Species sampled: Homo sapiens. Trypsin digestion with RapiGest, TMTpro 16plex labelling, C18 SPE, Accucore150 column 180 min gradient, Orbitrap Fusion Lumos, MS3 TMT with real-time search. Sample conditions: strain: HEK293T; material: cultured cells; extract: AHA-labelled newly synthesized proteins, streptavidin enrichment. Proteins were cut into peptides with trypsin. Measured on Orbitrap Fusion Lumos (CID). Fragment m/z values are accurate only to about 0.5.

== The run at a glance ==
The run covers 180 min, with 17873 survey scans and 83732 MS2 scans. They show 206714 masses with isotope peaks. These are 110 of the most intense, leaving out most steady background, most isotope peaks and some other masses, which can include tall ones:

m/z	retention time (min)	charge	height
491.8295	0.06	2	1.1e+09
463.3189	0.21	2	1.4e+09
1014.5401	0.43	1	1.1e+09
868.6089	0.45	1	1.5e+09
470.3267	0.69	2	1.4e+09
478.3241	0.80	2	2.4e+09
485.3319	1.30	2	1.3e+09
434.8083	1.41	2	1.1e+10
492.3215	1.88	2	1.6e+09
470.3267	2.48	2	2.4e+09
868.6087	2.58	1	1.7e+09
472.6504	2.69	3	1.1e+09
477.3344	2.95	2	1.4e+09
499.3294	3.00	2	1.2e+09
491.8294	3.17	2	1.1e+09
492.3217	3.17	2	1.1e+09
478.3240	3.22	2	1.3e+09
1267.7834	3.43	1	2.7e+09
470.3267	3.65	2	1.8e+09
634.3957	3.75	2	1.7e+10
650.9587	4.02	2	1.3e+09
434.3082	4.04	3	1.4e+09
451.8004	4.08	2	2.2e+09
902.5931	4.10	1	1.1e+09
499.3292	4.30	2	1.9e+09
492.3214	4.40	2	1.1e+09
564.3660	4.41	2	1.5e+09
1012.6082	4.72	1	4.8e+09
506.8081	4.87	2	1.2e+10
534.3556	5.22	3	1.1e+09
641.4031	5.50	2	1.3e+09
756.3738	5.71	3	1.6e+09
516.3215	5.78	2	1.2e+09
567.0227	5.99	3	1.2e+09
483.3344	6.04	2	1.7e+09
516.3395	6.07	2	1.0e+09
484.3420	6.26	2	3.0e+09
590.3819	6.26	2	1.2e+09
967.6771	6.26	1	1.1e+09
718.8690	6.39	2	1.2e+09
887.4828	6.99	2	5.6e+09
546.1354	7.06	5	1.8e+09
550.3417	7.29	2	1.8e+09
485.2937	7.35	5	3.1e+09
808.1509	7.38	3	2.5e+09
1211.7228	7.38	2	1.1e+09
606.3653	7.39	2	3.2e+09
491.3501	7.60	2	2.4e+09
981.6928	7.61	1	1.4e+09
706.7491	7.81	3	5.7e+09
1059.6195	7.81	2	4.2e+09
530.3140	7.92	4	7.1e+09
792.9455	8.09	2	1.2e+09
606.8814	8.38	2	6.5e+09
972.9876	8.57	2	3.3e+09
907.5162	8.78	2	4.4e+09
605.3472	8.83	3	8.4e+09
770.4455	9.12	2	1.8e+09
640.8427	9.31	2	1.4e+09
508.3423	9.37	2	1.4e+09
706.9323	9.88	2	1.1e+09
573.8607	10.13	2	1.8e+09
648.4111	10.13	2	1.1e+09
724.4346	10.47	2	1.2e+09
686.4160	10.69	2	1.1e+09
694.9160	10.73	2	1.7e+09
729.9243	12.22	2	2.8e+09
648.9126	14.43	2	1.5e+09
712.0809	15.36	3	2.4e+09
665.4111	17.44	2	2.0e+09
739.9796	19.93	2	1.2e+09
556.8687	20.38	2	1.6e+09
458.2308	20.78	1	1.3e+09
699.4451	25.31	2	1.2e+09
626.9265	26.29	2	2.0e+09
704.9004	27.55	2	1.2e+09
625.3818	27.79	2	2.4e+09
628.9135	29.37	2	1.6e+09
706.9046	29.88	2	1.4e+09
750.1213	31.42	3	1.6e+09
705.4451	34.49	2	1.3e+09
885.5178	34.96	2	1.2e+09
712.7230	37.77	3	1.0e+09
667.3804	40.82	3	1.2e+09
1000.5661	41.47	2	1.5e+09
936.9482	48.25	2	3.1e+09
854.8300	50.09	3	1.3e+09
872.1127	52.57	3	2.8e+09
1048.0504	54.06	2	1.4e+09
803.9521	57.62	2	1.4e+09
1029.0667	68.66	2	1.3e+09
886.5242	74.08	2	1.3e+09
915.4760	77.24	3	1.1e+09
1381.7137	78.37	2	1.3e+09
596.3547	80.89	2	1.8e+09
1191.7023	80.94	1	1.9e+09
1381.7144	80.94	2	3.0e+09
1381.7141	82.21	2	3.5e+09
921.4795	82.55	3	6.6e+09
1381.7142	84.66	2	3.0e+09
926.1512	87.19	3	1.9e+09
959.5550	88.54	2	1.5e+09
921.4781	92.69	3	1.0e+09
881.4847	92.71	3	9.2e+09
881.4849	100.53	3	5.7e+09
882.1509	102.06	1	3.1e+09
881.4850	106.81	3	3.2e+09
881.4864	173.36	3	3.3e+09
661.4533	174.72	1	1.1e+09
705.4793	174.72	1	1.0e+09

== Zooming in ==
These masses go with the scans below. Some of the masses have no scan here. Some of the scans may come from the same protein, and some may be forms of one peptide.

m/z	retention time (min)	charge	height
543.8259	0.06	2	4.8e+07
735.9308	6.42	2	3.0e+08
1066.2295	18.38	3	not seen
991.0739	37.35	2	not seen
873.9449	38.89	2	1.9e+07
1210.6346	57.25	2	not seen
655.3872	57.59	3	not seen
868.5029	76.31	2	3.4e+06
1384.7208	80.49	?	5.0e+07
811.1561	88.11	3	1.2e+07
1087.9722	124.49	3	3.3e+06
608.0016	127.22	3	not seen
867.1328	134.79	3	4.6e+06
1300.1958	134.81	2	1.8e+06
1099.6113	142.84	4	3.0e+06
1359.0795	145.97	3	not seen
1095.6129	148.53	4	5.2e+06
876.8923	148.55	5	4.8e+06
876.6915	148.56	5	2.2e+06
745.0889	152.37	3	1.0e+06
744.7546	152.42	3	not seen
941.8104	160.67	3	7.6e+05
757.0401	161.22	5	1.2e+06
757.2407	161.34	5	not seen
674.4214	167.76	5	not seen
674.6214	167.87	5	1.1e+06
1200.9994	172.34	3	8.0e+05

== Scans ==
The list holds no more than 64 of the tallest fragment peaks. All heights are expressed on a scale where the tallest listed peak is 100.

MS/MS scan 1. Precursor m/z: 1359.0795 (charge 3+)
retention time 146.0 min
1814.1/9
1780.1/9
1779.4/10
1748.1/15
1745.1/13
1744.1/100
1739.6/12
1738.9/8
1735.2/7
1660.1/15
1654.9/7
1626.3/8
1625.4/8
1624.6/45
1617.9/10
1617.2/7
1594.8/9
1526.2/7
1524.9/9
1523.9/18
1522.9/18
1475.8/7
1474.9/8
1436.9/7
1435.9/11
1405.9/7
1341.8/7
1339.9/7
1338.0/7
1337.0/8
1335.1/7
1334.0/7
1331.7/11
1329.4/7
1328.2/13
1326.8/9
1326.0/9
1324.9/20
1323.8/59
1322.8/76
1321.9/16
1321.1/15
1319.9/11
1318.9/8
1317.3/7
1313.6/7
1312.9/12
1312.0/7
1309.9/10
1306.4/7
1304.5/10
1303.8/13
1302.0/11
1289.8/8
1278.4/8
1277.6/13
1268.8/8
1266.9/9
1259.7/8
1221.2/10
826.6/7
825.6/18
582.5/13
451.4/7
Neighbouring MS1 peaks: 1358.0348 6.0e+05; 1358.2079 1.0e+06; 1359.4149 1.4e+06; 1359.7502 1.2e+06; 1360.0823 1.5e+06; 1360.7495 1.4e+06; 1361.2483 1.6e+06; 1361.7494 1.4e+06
ID: NSFGLAPAAPLQVHAPLSPNQTVEISLPLSTVGSVMK(tmtpro)
Chance of being right: 0.85
Source protein: AP-1 complex subunit beta-1 (AP1B1, Q10567)
Assigned peaks: 451.4 [y1] | 582.5 [y2] | 825.6 [y5] | 1322.8 [y10] | 1435.9 [y11] | 1522.9 [y12] | 1337.0 [y23 2+] | 1779.4 [y32 2+] | 1474.9 [b15] | 1277.6 [b25 2+] | 1526.2 [b30 2+] | 1321.1 [b26 2+ or y36 3+] | 826.6 [y5 13C] | 1323.8 [y10 13C] | 1436.9 [y11 13C] | 1475.8 [b15 13C] | 1523.9 [y12 13C]

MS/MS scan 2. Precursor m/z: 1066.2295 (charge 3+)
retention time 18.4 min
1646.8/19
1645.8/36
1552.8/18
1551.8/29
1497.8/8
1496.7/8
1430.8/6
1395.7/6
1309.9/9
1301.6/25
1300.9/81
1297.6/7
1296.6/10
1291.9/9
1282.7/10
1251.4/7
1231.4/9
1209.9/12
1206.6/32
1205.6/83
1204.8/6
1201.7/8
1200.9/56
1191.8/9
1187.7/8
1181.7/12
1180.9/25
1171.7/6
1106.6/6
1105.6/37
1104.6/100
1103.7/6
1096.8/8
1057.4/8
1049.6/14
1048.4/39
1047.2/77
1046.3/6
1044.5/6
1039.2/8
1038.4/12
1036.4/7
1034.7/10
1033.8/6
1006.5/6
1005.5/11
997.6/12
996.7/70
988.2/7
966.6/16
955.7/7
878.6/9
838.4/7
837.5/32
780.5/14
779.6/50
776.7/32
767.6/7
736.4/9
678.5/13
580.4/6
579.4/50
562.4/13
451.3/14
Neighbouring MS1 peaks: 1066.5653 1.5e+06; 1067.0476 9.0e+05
ID: (tmtpro)-DSTQTPAVTPQSQPATTDSTVTVQK(tmtpro)
Chance of being right: 0.99
Source protein: Carnitine O-palmitoyltransferase 2, mitochondrial (CPT2, P23786)
Assigned peaks: 451.3 [y1] | 579.4 [y2] | 678.5 [y3] | 779.6 [y4] | 878.6 [y5] | 1181.7 [y8] | 1282.7 [y9] | 1551.8 [y12] | 776.7 [y12 2+] | 996.7 [y16 2+] | 1047.2 [y17 2+] | 1096.8 [y18 2+] | 1180.9 [y20 2+] | 1231.4 [y21 2+] | 736.4 [b4] | 837.5 [b5] | 1005.5 [b7] | 1104.6 [b8] | 1205.6 [b9] | 1430.8 [b11] | 1645.8 [b13] | 1209.9 [b21 2+] | 1309.9 [b23 2+] | 562.4 [y2-NH3] | 767.6 [y12-H2O 2+] | 1171.7 [y20-H2O 2+] | 1187.7 [b9-H2O] | 1200.9 [b21-H2O 2+] | 1251.4 [b22-H2O 2+] | 1300.9 [b23-H2O 2+] | 780.5 [y4 13C] | 838.4 [b5 13C] | 1006.5 [b7 13C] | 1105.6 [b8 13C] | 1206.6 [b9 13C] | 1552.8 [y12 13C] | 1646.8 [b13 13C]

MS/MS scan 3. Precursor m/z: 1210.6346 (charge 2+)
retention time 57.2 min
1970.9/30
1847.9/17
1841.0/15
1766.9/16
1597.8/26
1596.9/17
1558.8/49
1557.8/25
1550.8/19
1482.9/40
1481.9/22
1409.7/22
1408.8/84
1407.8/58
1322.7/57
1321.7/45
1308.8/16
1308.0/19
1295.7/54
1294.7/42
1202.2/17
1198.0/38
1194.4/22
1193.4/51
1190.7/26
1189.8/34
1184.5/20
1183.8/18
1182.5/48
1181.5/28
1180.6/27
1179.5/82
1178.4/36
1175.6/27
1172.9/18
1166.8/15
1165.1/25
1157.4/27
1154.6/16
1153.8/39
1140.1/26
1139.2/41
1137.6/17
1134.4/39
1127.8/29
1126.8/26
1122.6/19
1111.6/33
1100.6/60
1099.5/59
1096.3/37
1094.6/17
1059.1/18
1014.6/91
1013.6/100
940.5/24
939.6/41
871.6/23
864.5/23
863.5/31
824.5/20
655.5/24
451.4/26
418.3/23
ID: (tmtpro)-IGVSSDSGSINPMSEGFK(tmtpro)
Chance of being right: 0.90
Source protein: Nuclear pore complex protein Nup153 (NUP153, P49790)
Assigned peaks: 451.4 [y1] | 655.5 [y3] | 871.6 [y5] | 1099.5 [y7] | 1557.8 [y12] | 418.3 [b1] | 863.5 [b6] | 1094.6 [b9] | 1321.7 [b11]

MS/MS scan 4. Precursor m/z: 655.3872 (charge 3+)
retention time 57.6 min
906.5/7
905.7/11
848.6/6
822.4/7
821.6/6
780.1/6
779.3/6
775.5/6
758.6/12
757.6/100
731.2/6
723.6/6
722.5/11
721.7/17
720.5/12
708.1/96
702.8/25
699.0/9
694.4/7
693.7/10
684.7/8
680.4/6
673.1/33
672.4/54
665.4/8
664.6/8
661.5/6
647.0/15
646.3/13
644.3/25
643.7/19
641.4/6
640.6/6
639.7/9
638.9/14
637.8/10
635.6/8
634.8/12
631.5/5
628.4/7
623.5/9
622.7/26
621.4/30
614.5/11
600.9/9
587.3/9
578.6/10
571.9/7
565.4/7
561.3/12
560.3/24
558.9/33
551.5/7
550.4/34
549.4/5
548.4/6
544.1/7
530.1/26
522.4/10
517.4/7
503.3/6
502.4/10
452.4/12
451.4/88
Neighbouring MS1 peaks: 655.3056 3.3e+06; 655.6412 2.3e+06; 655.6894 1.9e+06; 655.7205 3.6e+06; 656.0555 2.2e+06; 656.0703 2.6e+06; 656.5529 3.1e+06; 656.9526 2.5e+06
ID: (tmtpro)-MEPLNNLQVAVK(tmtpro)
Chance of being right: 0.99
Source protein: AP-1 complex subunit beta-1 (AP1B1, Q10567) (or a close relative)
Assigned peaks: 451.4 [y1] | 550.4 [y2] | 621.4 [y3] | 720.5 [y4] | 848.6 [y5] | 565.4 [b2] | 775.5 [b4] | 502.4 [b6 2+] | 558.9 [b7 2+] | 672.4 [b9 2+] | 708.1 [b10 2+] | 757.6 [b11 2+] | 644.3 [b3-H2O] | 452.4 [y1 13C] | 551.5 [y2 13C]

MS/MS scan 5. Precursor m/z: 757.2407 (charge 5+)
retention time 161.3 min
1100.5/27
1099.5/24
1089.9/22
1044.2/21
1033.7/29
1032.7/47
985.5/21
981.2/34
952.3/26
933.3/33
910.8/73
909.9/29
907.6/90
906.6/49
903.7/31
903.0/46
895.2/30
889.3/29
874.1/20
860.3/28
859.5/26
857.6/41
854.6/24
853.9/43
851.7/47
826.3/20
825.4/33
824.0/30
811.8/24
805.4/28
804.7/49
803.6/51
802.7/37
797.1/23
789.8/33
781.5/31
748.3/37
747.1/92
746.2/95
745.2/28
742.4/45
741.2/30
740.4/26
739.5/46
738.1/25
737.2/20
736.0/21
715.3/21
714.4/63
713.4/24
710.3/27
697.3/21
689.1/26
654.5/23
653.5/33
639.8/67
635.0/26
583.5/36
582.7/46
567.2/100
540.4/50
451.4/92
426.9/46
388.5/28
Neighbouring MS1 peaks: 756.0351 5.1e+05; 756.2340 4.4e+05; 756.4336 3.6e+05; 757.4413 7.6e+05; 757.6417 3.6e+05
ID: (tmtpro)-SPK(tmtpro)GWLVDLLNK(tmtpro)FGTLNGFQILHDR picked at isotope +1
Chance of being right: 0.65
Also possible: (tmtpro)-SPK(tmtpro)GWLVDLLNK(tmtpro)FGTLN(deam)GFQILHDR 0.20
Source protein: Ubiquitin carboxyl-terminal hydrolase 9X (USP9X, Q93008) (or a close relative), if the peptide is right
Assigned peaks, assuming the first: 540.4 [y4] | 653.5 [y5] | 781.5 [y6] | 985.5 [y8] | 1099.5 [y9] | 1032.7 [y15 2+] | 859.5 [b10 2+] | 895.2 [b16 3+] | 689.1 [b7 2+ or y15 3+]

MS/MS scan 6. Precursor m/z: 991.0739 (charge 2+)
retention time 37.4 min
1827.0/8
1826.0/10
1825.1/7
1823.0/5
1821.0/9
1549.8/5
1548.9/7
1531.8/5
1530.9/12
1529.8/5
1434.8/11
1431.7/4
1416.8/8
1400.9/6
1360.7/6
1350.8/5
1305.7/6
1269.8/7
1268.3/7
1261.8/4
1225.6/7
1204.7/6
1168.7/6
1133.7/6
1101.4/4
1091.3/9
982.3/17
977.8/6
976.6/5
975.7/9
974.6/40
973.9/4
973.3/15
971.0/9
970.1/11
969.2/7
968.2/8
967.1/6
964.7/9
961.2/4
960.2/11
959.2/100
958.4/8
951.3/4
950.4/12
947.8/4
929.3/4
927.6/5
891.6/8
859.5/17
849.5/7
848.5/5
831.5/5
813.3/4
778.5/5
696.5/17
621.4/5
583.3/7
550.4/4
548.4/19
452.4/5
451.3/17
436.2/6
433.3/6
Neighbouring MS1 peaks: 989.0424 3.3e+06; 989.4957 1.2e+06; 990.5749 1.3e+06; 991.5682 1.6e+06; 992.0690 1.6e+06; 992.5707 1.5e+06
ID: (tmtpro)-M(ox)EPLNN(deam)LQVAVK(tmtpro)
Chance of being right: 0.35
Also possible: (tmtpro)-M(ox)EPLN(deam)NLQVAVK(tmtpro) 0.35
The peaks do not settle the modification site.
Source protein: AP-1 complex subunit beta-1 (AP1B1, Q10567) (or a close relative), if the peptide is right
Assigned peaks, assuming the first: 451.3 [y1] | 550.4 [y2] | 621.4 [y3] | 848.5 [y5] | 1400.9 [y10] | 1529.8 [y11] | 1133.7 [b7] | 1261.8 [b8] | 1360.7 [b9] | 1431.7 [b10] | 1530.9 [b11] | 433.3 [y1-H2O] | 831.5 [y5-NH3] | 982.3 [p-H2O 2+] | 1531.8 [b11 13C]

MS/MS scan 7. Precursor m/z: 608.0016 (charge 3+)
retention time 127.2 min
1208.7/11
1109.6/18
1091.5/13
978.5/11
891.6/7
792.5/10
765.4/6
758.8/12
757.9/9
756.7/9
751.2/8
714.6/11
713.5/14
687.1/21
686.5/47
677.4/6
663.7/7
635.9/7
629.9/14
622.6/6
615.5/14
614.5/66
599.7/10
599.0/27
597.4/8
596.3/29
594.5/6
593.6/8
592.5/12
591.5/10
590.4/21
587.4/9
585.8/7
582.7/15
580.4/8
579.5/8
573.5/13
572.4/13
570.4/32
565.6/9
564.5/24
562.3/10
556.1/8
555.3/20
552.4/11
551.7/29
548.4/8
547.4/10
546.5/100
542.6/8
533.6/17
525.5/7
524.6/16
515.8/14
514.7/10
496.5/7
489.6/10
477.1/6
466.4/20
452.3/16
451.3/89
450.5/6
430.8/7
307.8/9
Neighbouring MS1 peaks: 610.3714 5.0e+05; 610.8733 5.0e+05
ID: (tmtpro)-NVLNDAVDLLEFR
Chance of being right: 0.90
Source protein: Intraflagellar transport protein 80 homolog (IFT80, Q9P2H3)
Assigned peaks: 451.3 [y3] | 677.4 [y5] | 792.5 [y6] | 891.6 [y7] | 596.3 [y10 2+] | 466.4 [b6 2+] | 515.8 [b7 2+] | 573.5 [b8 2+] | 629.9 [b9 2+] | 686.5 [b10 2+] | 751.2 [b11 2+] | 614.5 [b3-NH3] | 564.5 [y4 or b8-H2O 2+] | 452.3 [y3 13C] | 615.5 [b3-NH3 13C]

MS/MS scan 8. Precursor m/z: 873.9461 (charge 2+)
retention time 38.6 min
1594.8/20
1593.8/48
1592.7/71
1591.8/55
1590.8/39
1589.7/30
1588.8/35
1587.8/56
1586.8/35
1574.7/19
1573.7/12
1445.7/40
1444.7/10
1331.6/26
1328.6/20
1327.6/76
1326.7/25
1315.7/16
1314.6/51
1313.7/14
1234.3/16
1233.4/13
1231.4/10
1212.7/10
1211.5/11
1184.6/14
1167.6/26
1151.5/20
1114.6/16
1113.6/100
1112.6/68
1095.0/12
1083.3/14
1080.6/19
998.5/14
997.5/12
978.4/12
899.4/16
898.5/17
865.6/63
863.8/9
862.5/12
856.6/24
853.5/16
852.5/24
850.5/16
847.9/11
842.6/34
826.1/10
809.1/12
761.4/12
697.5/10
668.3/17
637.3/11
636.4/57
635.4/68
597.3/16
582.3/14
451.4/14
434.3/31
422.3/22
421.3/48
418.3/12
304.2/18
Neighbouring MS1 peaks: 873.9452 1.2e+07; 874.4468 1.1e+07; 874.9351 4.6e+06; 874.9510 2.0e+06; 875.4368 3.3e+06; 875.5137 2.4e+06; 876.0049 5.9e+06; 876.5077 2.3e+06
ID: (tmtpro)-EYATEVDVDFVR
Chance of being right: 0.99
Source protein: AP-1 complex subunit beta-1 (AP1B1, Q10567) (or a close relative)
Assigned peaks: 421.3 [y3] | 635.4 [y5] | 978.4 [y8] | 1313.7 [y11] | 434.3 [b1] | 597.3 [b2] | 668.3 [b3] | 898.5 [b5] | 997.5 [b6] | 1112.6 [b7] | 1211.5 [b8] | 1326.7 [b9] | 1212.7 [b8 13C]

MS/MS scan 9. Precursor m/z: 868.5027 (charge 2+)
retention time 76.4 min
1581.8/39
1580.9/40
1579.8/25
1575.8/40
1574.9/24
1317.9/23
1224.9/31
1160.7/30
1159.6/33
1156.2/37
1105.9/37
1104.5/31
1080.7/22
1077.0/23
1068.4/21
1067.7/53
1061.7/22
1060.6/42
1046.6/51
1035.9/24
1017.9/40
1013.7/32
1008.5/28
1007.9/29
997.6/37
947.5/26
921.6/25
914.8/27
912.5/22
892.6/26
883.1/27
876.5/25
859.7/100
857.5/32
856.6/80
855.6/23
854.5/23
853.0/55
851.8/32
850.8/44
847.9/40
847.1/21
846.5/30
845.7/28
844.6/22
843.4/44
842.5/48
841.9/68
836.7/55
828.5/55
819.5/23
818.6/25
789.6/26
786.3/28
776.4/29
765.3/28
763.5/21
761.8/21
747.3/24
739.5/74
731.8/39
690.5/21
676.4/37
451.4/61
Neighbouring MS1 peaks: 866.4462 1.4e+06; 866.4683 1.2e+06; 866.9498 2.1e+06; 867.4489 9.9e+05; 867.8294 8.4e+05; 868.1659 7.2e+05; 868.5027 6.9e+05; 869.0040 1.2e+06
ID: (tmtpro)-NTGISGILPGSLFR
Chance of being right: 0.90
Source protein: E3 ubiquitin-protein ligase MARCHF7 (MARCHF7, Q9H992)
Assigned peaks: 676.4 [y6] | 789.6 [y7] | 1046.6 [y10] | 1159.6 [y11] | 1317.9 [y13] | 690.5 [b4] | 947.5 [b7] | 1060.6 [b8] | 859.7 [p-H2O 2+] | 1061.7 [b8 13C] | 1160.7 [y11 13C]

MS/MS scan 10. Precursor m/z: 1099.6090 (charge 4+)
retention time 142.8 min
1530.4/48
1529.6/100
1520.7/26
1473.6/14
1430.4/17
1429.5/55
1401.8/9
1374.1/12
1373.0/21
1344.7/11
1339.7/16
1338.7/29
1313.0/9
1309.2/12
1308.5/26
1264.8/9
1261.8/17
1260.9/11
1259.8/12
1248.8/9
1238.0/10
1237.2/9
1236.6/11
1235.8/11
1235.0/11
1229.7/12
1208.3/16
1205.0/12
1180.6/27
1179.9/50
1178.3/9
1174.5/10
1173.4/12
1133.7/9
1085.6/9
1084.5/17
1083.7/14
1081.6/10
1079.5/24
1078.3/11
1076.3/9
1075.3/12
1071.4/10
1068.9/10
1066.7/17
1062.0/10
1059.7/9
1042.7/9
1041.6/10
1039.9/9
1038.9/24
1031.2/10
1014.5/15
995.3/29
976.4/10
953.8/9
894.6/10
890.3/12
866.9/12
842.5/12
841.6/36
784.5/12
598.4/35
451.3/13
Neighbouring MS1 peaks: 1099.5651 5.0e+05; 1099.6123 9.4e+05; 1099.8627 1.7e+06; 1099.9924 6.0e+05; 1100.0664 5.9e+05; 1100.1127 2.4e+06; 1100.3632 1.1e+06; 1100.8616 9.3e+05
ID: (tmtpro)-NSFGLAPAAPLQVHAPLSPNQTVEISLPLSTVGSVM(ox)K(tmtpro)
Chance of being right: 0.99
Source protein: AP-1 complex subunit beta-1 (AP1B1, Q10567)
Assigned peaks: 451.3 [y1] | 598.4 [y2] | 784.5 [y4] | 841.6 [y5] | 1041.6 [y7] | 1338.7 [y10] | 1309.2 [y22 2+] | 1344.7 [y23 2+] | 1229.7 [y33 3+] | 894.6 [b6] | 1133.7 [b9] | 890.3 [b15 2+] | 995.3 [b17 2+] | 1038.9 [b18 2+] | 1208.3 [b21 2+] | 1308.5 [b23 2+] | 1373.0 [b24 2+] | 1429.5 [b25 2+] | 1529.6 [b27 2+] | 1078.3 [b19-H2O 2+] | 842.5 [y5 13C] | 1339.7 [y10 13C]

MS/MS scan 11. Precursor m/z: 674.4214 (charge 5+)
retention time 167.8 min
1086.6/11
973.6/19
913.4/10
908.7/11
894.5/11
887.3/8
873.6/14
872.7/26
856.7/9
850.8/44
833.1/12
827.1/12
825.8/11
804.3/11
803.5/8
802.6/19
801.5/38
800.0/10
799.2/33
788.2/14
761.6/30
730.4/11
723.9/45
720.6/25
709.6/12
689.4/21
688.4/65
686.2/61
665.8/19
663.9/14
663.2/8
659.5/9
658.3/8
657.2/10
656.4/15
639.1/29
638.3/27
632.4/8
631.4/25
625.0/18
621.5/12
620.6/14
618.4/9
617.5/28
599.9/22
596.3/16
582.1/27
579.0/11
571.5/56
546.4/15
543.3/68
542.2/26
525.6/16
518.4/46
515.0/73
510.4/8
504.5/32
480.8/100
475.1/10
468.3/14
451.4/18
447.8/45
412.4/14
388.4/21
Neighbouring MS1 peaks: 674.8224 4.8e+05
ID: (tmtpro)-GAYLNALK(tmtpro)IAK(tmtpro)LLLTAIGYGHVR
Chance of being right: 0.99
Source protein: Ubiquitin carboxyl-terminal hydrolase 9X (USP9X, Q93008) (or a close relative)
Assigned peaks: 468.3 [y4] | 631.4 [y5] | 688.4 [y6] | 801.5 [y7] | 872.7 [y8] | 973.6 [y9] | 1086.6 [y10] | 908.7 [y14 2+] | 887.3 [y19 3+] | 596.3 [b3] | 709.6 [b4] | 894.5 [b6] | 720.6 [b8 2+] | 686.2 [b11 3+] | 723.9 [b12 3+] | 632.4 [y5 13C] | 689.4 [y6 13C] | 802.6 [y7 13C] | 873.6 [y8 13C]

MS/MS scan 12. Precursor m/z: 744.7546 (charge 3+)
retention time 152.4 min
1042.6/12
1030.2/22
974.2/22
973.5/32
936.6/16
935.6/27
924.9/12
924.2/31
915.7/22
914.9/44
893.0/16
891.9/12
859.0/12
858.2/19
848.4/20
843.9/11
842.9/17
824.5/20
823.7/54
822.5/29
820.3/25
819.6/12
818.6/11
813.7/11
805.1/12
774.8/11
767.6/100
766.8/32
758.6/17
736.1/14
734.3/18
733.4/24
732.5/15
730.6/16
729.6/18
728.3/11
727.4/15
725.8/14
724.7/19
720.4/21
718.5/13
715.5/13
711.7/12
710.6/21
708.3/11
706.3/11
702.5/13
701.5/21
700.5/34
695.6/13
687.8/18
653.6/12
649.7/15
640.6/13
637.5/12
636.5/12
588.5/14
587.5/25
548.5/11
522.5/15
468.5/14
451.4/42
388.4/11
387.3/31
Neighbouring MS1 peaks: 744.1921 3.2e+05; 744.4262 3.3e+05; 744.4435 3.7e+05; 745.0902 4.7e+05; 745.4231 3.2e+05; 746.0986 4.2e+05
ID: (tmtpro)-MAEWIQQNNILSIVLR
Chance of being right: 0.90
Source protein: Ubiquitin carboxyl-terminal hydrolase 9X (USP9X, Q93008)
Assigned peaks: 387.3 [y3] | 587.5 [y5] | 700.5 [y6] | 813.7 [y7] | 649.7 [y11 2+] | 636.5 [b3] | 822.5 [b4] | 935.6 [b5] | 653.6 [b8 2+] | 710.6 [b9 2+] | 766.8 [b10 2+] | 823.7 [b11 2+] | 973.5 [b14 2+] | 388.4 [y3 13C] | 936.6 [b5 13C]

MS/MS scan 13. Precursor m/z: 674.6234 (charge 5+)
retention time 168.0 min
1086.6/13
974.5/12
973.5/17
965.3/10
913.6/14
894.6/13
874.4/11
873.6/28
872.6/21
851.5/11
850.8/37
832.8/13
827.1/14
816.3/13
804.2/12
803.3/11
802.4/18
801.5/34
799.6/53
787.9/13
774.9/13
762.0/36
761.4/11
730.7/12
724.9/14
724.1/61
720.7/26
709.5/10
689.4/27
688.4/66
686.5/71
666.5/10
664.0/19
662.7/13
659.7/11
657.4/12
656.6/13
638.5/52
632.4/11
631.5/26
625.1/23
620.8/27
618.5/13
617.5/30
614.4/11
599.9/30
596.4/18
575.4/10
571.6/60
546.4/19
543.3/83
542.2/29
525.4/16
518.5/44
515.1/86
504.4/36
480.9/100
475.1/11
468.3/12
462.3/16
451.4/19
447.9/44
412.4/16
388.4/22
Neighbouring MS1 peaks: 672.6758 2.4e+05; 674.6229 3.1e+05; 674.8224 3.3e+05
ID: (tmtpro)-GAYLNALK(tmtpro)IAK(tmtpro)LLLTAIGYGHVR picked at isotope +1
Chance of being right: 0.99
Source protein: Ubiquitin carboxyl-terminal hydrolase 9X (USP9X, Q93008) (or a close relative)
Assigned peaks: 468.3 [y4] | 631.5 [y5] | 688.4 [y6] | 801.5 [y7] | 872.6 [y8] | 973.5 [y9] | 1086.6 [y10] | 965.3 [y15 2+] | 596.4 [b3] | 709.5 [b4] | 894.6 [b6] | 720.7 [b8 2+] | 686.5 [b11 3+] | 724.1 [b12 3+] | 799.6 [b14 3+] | 632.4 [y5 13C] | 689.4 [y6 13C] | 802.4 [y7 13C] | 974.5 [y9 13C]

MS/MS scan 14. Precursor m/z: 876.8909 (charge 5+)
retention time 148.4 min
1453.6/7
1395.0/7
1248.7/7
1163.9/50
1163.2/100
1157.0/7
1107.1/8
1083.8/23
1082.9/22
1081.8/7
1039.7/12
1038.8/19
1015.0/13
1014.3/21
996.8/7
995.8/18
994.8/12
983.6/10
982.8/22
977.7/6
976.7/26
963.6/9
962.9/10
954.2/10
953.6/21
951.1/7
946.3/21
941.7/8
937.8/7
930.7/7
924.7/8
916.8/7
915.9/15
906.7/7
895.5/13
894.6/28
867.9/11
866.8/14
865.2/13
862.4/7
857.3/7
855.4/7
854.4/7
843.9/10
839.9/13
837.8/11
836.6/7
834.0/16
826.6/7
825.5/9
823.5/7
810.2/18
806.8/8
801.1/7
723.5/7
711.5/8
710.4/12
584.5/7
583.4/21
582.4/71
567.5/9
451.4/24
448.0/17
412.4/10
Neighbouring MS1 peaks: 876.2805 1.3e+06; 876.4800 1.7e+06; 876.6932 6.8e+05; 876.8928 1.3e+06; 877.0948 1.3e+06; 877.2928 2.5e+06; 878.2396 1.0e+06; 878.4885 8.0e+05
ID: (tmtpro)-NSFGLAPAAPLQVHAPLSPNQTVEISLPLSTVGSVMK(tmtpro) picked at isotope +1
Chance of being right: 0.65
Also possible: (tmtpro)-NSFGLAPAAPLQVHAPLSPN(deam)QTVEISLPLSTVGSVMK(tmtpro) 0.10; (tmtpro)-NSFGLAPAAPLQVHAPLSPNQ(deam)TVEISLPLSTVGSVMK(tmtpro) 0.05
Source protein: AP-1 complex subunit beta-1 (AP1B1, Q10567), if the peptide is right
Assigned peaks, assuming the first: 451.4 [y1] | 582.4 [y2] | 825.5 [y5] | 924.7 [y6] | 710.4 [b4] | 823.5 [b5] | 412.4 [b5 2+] | 894.6 [b6] | 448.0 [b6 2+] | 1038.8 [b18 2+] | 906.7 [y6-H2O] | 963.6 [a7] | 583.4 [y2 13C] | 895.5 [b6 13C]

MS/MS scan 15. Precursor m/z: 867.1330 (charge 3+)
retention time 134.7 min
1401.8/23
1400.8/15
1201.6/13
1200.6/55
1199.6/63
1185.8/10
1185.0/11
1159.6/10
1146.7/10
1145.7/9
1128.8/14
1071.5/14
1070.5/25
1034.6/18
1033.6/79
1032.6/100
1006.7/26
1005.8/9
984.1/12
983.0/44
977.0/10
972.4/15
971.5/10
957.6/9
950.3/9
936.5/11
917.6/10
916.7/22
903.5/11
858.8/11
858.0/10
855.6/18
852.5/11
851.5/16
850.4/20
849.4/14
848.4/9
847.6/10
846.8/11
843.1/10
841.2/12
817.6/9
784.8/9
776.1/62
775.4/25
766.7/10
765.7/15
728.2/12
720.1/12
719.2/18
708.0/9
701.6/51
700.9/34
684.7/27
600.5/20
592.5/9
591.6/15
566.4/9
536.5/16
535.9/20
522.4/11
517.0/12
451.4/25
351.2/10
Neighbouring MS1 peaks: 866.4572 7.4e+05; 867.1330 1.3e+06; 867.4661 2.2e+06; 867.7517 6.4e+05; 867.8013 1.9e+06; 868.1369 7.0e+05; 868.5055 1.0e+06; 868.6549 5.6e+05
ID: (tmtpro)-GGFSFGNVEPASLPSASVFVLGR
Chance of being right: 0.90
Source protein: Nuclear pore complex protein Nup153 (NUP153, P49790)
Assigned peaks: 1032.6 [y10] | 517.0 [y10 2+] | 1145.7 [y11] | 1400.8 [y14] | 700.9 [y14 2+] | 765.7 [y15 2+] | 566.4 [b3] | 971.5 [b7] | 1070.5 [b8] | 1199.6 [b9] | 684.7 [b11 2+] | 728.2 [b12 2+] | 784.8 [b13 2+] | 1185.0 [b21 2+] | 1033.6 [y10 13C] | 1071.5 [b8 13C] | 1200.6 [b9 13C]

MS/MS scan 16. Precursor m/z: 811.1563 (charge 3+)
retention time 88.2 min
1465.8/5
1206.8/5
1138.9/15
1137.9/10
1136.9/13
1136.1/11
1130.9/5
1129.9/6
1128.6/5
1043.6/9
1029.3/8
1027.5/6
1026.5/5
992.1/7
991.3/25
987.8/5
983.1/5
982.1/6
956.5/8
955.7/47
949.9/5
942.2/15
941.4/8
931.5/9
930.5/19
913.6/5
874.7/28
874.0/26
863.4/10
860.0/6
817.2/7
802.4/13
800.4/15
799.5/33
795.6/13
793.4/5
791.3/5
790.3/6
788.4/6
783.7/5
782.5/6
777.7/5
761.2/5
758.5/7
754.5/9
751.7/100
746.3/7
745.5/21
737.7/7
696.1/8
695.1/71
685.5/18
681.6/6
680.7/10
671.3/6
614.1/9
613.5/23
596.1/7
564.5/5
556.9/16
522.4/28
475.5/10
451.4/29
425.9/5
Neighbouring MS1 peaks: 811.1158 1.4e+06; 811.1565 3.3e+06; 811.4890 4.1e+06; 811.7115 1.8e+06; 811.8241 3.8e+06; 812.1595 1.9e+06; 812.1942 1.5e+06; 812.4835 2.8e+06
ID: (tmtpro)-K(tmtpro)LVYLYLMNYAK(tmtpro)
Chance of being right: 0.99
Source protein: AP-1 complex subunit beta-1 (AP1B1, Q10567) (or a close relative)
Assigned peaks: 451.4 [y1] | 522.4 [y2] | 685.5 [y3] | 799.5 [y4] | 930.5 [y5] | 1043.6 [y6] | 1206.8 [y7] | 425.9 [b2 2+] | 949.9 [b3] | 475.5 [b3 2+] | 556.9 [b4 2+] | 613.5 [b5 2+] | 695.1 [b6 2+] | 751.7 [b7 2+] | 817.2 [b8 2+] | 874.0 [b9 2+] | 955.7 [b10 2+] | 991.3 [b11 2+] | 913.6 [y5-NH3] | 1465.8 [y9-NH3] | 982.1 [b11-H2O 2+] | 800.4 [y4 13C] | 931.5 [y5 13C]

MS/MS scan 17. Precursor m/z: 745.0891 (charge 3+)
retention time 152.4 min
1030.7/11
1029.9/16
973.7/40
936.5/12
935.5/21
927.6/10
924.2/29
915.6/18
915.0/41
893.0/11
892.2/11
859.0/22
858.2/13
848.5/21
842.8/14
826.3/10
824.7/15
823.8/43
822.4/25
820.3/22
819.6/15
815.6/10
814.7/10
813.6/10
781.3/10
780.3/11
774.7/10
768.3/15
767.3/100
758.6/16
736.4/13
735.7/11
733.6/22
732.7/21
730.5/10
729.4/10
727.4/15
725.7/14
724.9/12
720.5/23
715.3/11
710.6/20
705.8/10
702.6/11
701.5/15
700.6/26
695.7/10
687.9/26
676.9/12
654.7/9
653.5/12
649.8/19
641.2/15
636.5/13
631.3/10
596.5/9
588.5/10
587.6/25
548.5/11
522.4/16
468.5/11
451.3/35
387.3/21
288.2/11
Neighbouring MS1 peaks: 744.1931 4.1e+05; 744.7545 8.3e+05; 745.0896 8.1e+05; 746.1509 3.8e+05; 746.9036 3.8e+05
ID: (tmtpro)-MAEWIQQN(deam)NILSIVLR
Chance of being right: 0.35
Also possible: (tmtpro)-MAEWIQQNNILSIVLR picked at isotope +1 0.35; (tmtpro)-MAEWIQQ(deam)NNILSIVLR 0.05; (tmtpro)-MAEWIQ(deam)QNNILSIVLR 0.05
The extra dalton could be deamidation or an isotope peak.
Source protein: Ubiquitin carboxyl-terminal hydrolase 9X (USP9X, Q93008)
Assigned peaks, assuming the first: 288.2 [y2] | 387.3 [y3] | 700.6 [y6] | 813.6 [y7] | 927.6 [y8] | 822.4 [b4] | 935.5 [b5] | 767.3 [b10 2+] | 823.8 [b11 2+] | 924.2 [b13 2+] | 973.7 [b14 2+] | 915.0 [b13-H2O 2+] | 701.5 [y6 13C] | 936.5 [b5 13C]

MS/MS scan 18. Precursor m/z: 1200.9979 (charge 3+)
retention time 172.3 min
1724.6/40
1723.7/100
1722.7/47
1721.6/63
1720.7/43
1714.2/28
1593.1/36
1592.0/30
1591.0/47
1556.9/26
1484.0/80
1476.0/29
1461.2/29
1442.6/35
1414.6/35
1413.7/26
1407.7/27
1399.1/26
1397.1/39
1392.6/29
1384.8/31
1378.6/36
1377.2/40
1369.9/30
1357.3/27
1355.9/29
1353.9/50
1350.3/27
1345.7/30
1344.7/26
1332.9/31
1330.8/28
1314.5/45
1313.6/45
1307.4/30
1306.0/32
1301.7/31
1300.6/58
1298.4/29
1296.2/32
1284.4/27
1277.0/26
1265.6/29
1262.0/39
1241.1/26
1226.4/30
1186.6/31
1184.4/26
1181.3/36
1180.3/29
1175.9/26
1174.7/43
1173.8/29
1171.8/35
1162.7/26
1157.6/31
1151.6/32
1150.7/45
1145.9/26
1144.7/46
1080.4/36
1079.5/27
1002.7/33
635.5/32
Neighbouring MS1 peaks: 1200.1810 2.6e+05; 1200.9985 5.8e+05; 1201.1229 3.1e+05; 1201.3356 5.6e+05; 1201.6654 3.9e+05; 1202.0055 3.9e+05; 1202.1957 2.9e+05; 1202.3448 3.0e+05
ID: (tmtpro)-LASQANIAQVLAELK(tmtpro)EYATEVDVDFVR
Chance of being right: 0.99
Source protein: AP-1 complex subunit beta-1 (AP1B1, Q10567) (or a close relative)
Assigned peaks: 635.5 [y5] | 1079.5 [y9] | 1150.7 [y10] | 1313.6 [y11] | 1442.6 [y12] | 1556.9 [y25 2+] | 1002.7 [b7] | 1080.4 [b15 2+] | 1144.7 [b16 2+] | 1226.4 [b17 2+] | 1262.0 [b18 2+] | 1377.2 [b20 2+] | 1484.0 [b22 2+] | 1591.0 [b24 2+] | 1714.2 [b26 2+] | 1300.6 [b10 or y20 2+] | 1413.7 [b11 or y22 2+] | 1151.6 [y10 13C] | 1314.5 [y11 13C]

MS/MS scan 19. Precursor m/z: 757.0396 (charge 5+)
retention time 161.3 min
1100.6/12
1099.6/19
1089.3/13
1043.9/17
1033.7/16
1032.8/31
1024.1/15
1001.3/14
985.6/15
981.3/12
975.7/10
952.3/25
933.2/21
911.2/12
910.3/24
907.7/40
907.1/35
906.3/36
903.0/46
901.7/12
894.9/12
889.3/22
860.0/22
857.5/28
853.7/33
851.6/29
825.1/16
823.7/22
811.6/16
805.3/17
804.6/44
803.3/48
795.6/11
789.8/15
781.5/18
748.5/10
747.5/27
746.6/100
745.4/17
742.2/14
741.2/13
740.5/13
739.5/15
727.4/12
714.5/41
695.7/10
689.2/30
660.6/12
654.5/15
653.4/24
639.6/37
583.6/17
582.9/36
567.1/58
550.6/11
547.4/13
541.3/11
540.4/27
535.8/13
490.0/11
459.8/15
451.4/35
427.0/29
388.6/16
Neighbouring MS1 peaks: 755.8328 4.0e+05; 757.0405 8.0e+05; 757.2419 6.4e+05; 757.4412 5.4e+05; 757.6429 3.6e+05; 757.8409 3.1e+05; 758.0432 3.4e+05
ID: (tmtpro)-SPK(tmtpro)GWLVDLLNK(tmtpro)FGTLNGFQILHDR
Chance of being right: 0.70
Also possible: (tmtpro)-SPK(tmtpro)GWLVDLINK(tmtpro)FGTLNGFQILHDR 0.30
Mass alone cannot separate the I and L versions.
Source protein: Ubiquitin carboxyl-terminal hydrolase 9X (USP9X, Q93008) (or a close relative)
Assigned peaks, assuming the first: 540.4 [y4] | 653.4 [y5] | 781.5 [y6] | 985.6 [y8] | 1099.6 [y9] | 975.7 [y14 2+] | 1032.8 [y15 2+] | 1089.3 [y16 2+] | 490.0 [b4 2+] | 582.9 [b5 2+] | 639.6 [b6 2+] | 746.6 [b8 2+] | 803.3 [b9 2+] | 804.6 [b13 3+] | 541.3 [y4 13C] | 1100.6 [y9 13C]

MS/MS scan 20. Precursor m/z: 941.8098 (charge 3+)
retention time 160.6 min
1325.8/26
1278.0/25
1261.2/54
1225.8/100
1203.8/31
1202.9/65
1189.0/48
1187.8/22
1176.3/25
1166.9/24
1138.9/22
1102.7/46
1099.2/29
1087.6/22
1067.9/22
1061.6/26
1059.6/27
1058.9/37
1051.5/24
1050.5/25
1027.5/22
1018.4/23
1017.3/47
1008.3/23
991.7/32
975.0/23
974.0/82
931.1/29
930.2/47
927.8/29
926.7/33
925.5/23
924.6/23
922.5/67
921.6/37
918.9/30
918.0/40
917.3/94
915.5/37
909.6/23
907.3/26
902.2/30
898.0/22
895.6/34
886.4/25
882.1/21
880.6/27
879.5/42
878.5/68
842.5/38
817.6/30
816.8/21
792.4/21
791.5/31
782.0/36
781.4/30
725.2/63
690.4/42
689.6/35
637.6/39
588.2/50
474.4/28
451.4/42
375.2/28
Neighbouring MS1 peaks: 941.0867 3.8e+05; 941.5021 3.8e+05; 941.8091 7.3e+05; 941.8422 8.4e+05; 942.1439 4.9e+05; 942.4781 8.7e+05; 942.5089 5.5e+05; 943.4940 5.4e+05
ID: (tmtpro)-EQWLEAMQGAIAEALSTSEVAER
Chance of being right: 0.90
Source protein: Arf-GAP with Rho-GAP domain, ANK repeat and PH domain-containing protein 1 (ARAP1, Q96P48)
Assigned peaks: 375.2 [y3] | 474.4 [y4] | 690.4 [y6] | 791.5 [y7] | 878.5 [y8] | 991.7 [y9] | 882.1 [y17 2+] | 1061.6 [b6] | 781.4 [b11 2+] | 974.0 [b15 2+] | 1017.3 [b16 2+] | 1067.9 [b17 2+] | 816.8 [b12 2+ or y16 2+] | 917.3 [b14 2+ or y18 2+] | 879.5 [y8 13C]

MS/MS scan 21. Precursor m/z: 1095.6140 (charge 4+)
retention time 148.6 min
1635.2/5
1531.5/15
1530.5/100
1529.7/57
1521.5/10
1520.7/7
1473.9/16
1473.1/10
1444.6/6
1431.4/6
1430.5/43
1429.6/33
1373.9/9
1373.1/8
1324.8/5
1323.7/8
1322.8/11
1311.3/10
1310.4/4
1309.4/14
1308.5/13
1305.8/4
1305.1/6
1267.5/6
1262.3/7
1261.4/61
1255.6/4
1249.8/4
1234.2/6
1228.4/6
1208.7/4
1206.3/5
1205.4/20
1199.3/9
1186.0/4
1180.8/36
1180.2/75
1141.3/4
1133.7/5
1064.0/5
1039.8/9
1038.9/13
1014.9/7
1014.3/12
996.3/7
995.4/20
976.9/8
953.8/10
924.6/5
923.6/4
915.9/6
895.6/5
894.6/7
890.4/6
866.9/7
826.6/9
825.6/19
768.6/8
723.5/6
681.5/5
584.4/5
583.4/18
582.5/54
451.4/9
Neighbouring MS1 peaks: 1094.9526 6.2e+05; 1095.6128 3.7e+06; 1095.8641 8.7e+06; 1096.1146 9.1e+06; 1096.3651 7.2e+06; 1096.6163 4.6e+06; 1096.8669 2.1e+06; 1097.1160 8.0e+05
Compared with scan 1, the neutral mass is about 304.21 Da heavier. Shared peaks include that scan's y1, y2, y5 and y10. Shifted by that mass, divided by the ion's charge: scan 1's b25 2+ to 1429.6.
ID: (tmtpro)-NSFGLAPAAPLQVHAPLSPNQTVEISLPLSTVGSVMK(tmtpro)
Chance of being right: 0.90
Source protein: AP-1 complex subunit beta-1 (AP1B1, Q10567)
Assigned peaks: 451.4 [y1] | 582.5 [y2] | 681.5 [y3] | 768.6 [y4] | 825.6 [y5] | 924.6 [y6] | 1322.8 [y10] | 894.6 [b6] | 1133.7 [b9] | 995.4 [b17 2+] | 1038.9 [b18 2+] | 1308.5 [b23 2+] | 1373.1 [b24 2+] | 1429.6 [b25 2+] | 1473.1 [b26 2+] | 1529.7 [b27 2+] | 1199.3 [b21-H2O 2+] | 1249.8 [b22-H2O 2+] | 583.4 [y2 13C] | 826.6 [y5 13C] | 895.6 [b6 13C] | 1323.7 [y10 13C]

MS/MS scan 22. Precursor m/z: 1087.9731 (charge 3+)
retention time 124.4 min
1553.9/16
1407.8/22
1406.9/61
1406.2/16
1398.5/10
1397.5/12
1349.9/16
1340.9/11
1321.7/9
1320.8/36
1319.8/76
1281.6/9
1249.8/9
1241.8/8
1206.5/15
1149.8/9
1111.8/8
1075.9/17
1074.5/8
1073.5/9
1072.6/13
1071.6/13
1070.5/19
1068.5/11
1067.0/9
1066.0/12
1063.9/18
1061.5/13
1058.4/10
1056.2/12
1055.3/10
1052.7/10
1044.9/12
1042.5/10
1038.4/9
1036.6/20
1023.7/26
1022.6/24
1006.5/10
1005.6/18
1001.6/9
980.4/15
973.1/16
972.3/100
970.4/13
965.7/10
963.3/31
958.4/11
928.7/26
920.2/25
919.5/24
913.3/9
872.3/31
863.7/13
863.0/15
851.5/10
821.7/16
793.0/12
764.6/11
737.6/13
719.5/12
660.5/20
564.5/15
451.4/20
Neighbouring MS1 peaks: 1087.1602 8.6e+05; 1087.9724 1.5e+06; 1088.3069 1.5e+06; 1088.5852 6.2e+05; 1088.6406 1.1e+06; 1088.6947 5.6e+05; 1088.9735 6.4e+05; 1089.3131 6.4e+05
ID: (tmtpro)-K(tmtpro)PAFNLSAFGTLSPSLGNSSILK(tmtpro)
Chance of being right: 0.99
Source protein: Nuclear pore complex protein Nup153 (NUP153, P49790)
Assigned peaks: 451.4 [y1] | 564.5 [y2] | 764.6 [y4] | 851.5 [y5] | 965.7 [y6] | 1022.6 [y7] | 1319.8 [y10] | 1406.9 [y11] | 913.3 [y15 2+] | 737.6 [b1] | 1052.7 [b4] | 719.5 [b8 2+] | 793.0 [b9 2+] | 821.7 [b10 2+] | 872.3 [b11 2+] | 928.7 [b12 2+] | 972.3 [b13 2+] | 1206.5 [b18 2+] | 1249.8 [b19 2+] | 1005.6 [y7-NH3] | 963.3 [b13-H2O 2+] | 1055.3 [b15-H2O 2+] | 1111.8 [b16-H2O 2+] | 1340.9 [b21-H2O 2+] | 1397.5 [b22-H2O 2+] | 660.5 [y3-NH3 or y10 2+] | 1349.9 [b21 2+ or b7-NH3] | 1006.5 [y7-NH3 13C] | 1320.8 [y10 13C] | 1407.8 [y11 13C]

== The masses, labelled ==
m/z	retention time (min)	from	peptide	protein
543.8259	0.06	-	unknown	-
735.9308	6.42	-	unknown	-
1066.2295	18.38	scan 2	(tmtpro)-DSTQTPAVTPQSQPATTDSTVTVQK(tmtpro)	CPT2
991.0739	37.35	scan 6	(tmtpro)-M(ox)EPLNN(deam)LQVAVK(tmtpro) (only a guess)	AP1B1 (or a close relative), if the peptide is right
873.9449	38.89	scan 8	(tmtpro)-EYATEVDVDFVR	AP1B1 (or a close relative)
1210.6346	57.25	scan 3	(tmtpro)-IGVSSDSGSINPMSEGFK(tmtpro)	NUP153
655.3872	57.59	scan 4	(tmtpro)-MEPLNNLQVAVK(tmtpro)	AP1B1 (or a close relative)
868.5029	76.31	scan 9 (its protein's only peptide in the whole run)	(tmtpro)-NTGISGILPGSLFR	MARCHF7 (rests on one peptide)
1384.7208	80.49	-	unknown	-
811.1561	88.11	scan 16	(tmtpro)-K(tmtpro)LVYLYLMNYAK(tmtpro)	AP1B1 (or a close relative)
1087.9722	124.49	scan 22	(tmtpro)-K(tmtpro)PAFNLSAFGTLSPSLGNSSILK(tmtpro)	NUP153
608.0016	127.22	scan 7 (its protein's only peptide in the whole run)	(tmtpro)-NVLNDAVDLLEFR	IFT80 (rests on one peptide)
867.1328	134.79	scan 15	(tmtpro)-GGFSFGNVEPASLPSASVFVLGR	NUP153
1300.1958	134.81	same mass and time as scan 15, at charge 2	(tmtpro)-GGFSFGNVEPASLPSASVFVLGR	NUP153
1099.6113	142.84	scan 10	(tmtpro)-NSFGLAPAAPLQVHAPLSPNQTVEISLPLSTVGSVM(ox)K(tmtpro)	AP1B1
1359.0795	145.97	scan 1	NSFGLAPAAPLQVHAPLSPNQTVEISLPLSTVGSVMK(tmtpro)	AP1B1
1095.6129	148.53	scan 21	(tmtpro)-NSFGLAPAAPLQVHAPLSPNQTVEISLPLSTVGSVMK(tmtpro)	AP1B1
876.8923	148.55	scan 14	(tmtpro)-NSFGLAPAAPLQVHAPLSPNQTVEISLPLSTVGSVMK(tmtpro) picked at isotope +1 (uncertain)	AP1B1, if the peptide is right
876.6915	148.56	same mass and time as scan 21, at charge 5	(tmtpro)-NSFGLAPAAPLQVHAPLSPNQTVEISLPLSTVGSVMK(tmtpro)	AP1B1
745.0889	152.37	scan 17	(tmtpro)-MAEWIQQN(deam)NILSIVLR (uncertain)	USP9X
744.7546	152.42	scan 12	(tmtpro)-MAEWIQQNNILSIVLR	USP9X
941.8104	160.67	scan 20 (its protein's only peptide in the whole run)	(tmtpro)-EQWLEAMQGAIAEALSTSEVAER	ARAP1 (rests on one peptide)
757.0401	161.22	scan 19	(tmtpro)-SPK(tmtpro)GWLVDLLNK(tmtpro)FGTLNGFQILHDR (I or L uncertain)	USP9X (or a close relative)
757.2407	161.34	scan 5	(tmtpro)-SPK(tmtpro)GWLVDLLNK(tmtpro)FGTLNGFQILHDR picked at isotope +1 (uncertain)	USP9X (or a close relative), if the peptide is right
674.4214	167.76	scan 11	(tmtpro)-GAYLNALK(tmtpro)IAK(tmtpro)LLLTAIGYGHVR	USP9X (or a close relative)
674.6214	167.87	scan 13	(tmtpro)-GAYLNALK(tmtpro)IAK(tmtpro)LLLTAIGYGHVR picked at isotope +1	USP9X (or a close relative)
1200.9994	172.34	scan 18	(tmtpro)-LASQANIAQVLAELK(tmtpro)EYATEVDVDFVR	AP1B1 (or a close relative)

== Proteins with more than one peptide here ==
- Scans 1, 4, 8, 10, 16, 18 and 21: 5 peptides of AP-1 complex subunit beta-1 (AP1B1, Q10567). These scans cover residues 67-78, 345-371 and 769-817 of its 949 residues. 4 of the peptides could also come from a close relative. Scans 6 and 14 may belong here too.
- Scans 3, 15 and 22: 3 peptides of Nuclear pore complex protein Nup153 (NUP153, P49790). These scans cover residues 228-250, 934-951 and 1080-1102 of its 1475 residues.
- Scans 11, 12, 13, 17 and 19: 3 peptides of Ubiquitin carboxyl-terminal hydrolase 9X (USP9X, Q93008). These scans cover residues 216-240, 386-401 and 1146-1168 of its 2554 residues. 2 of the peptides could also come from a close relative. Scan 5 may belong here too.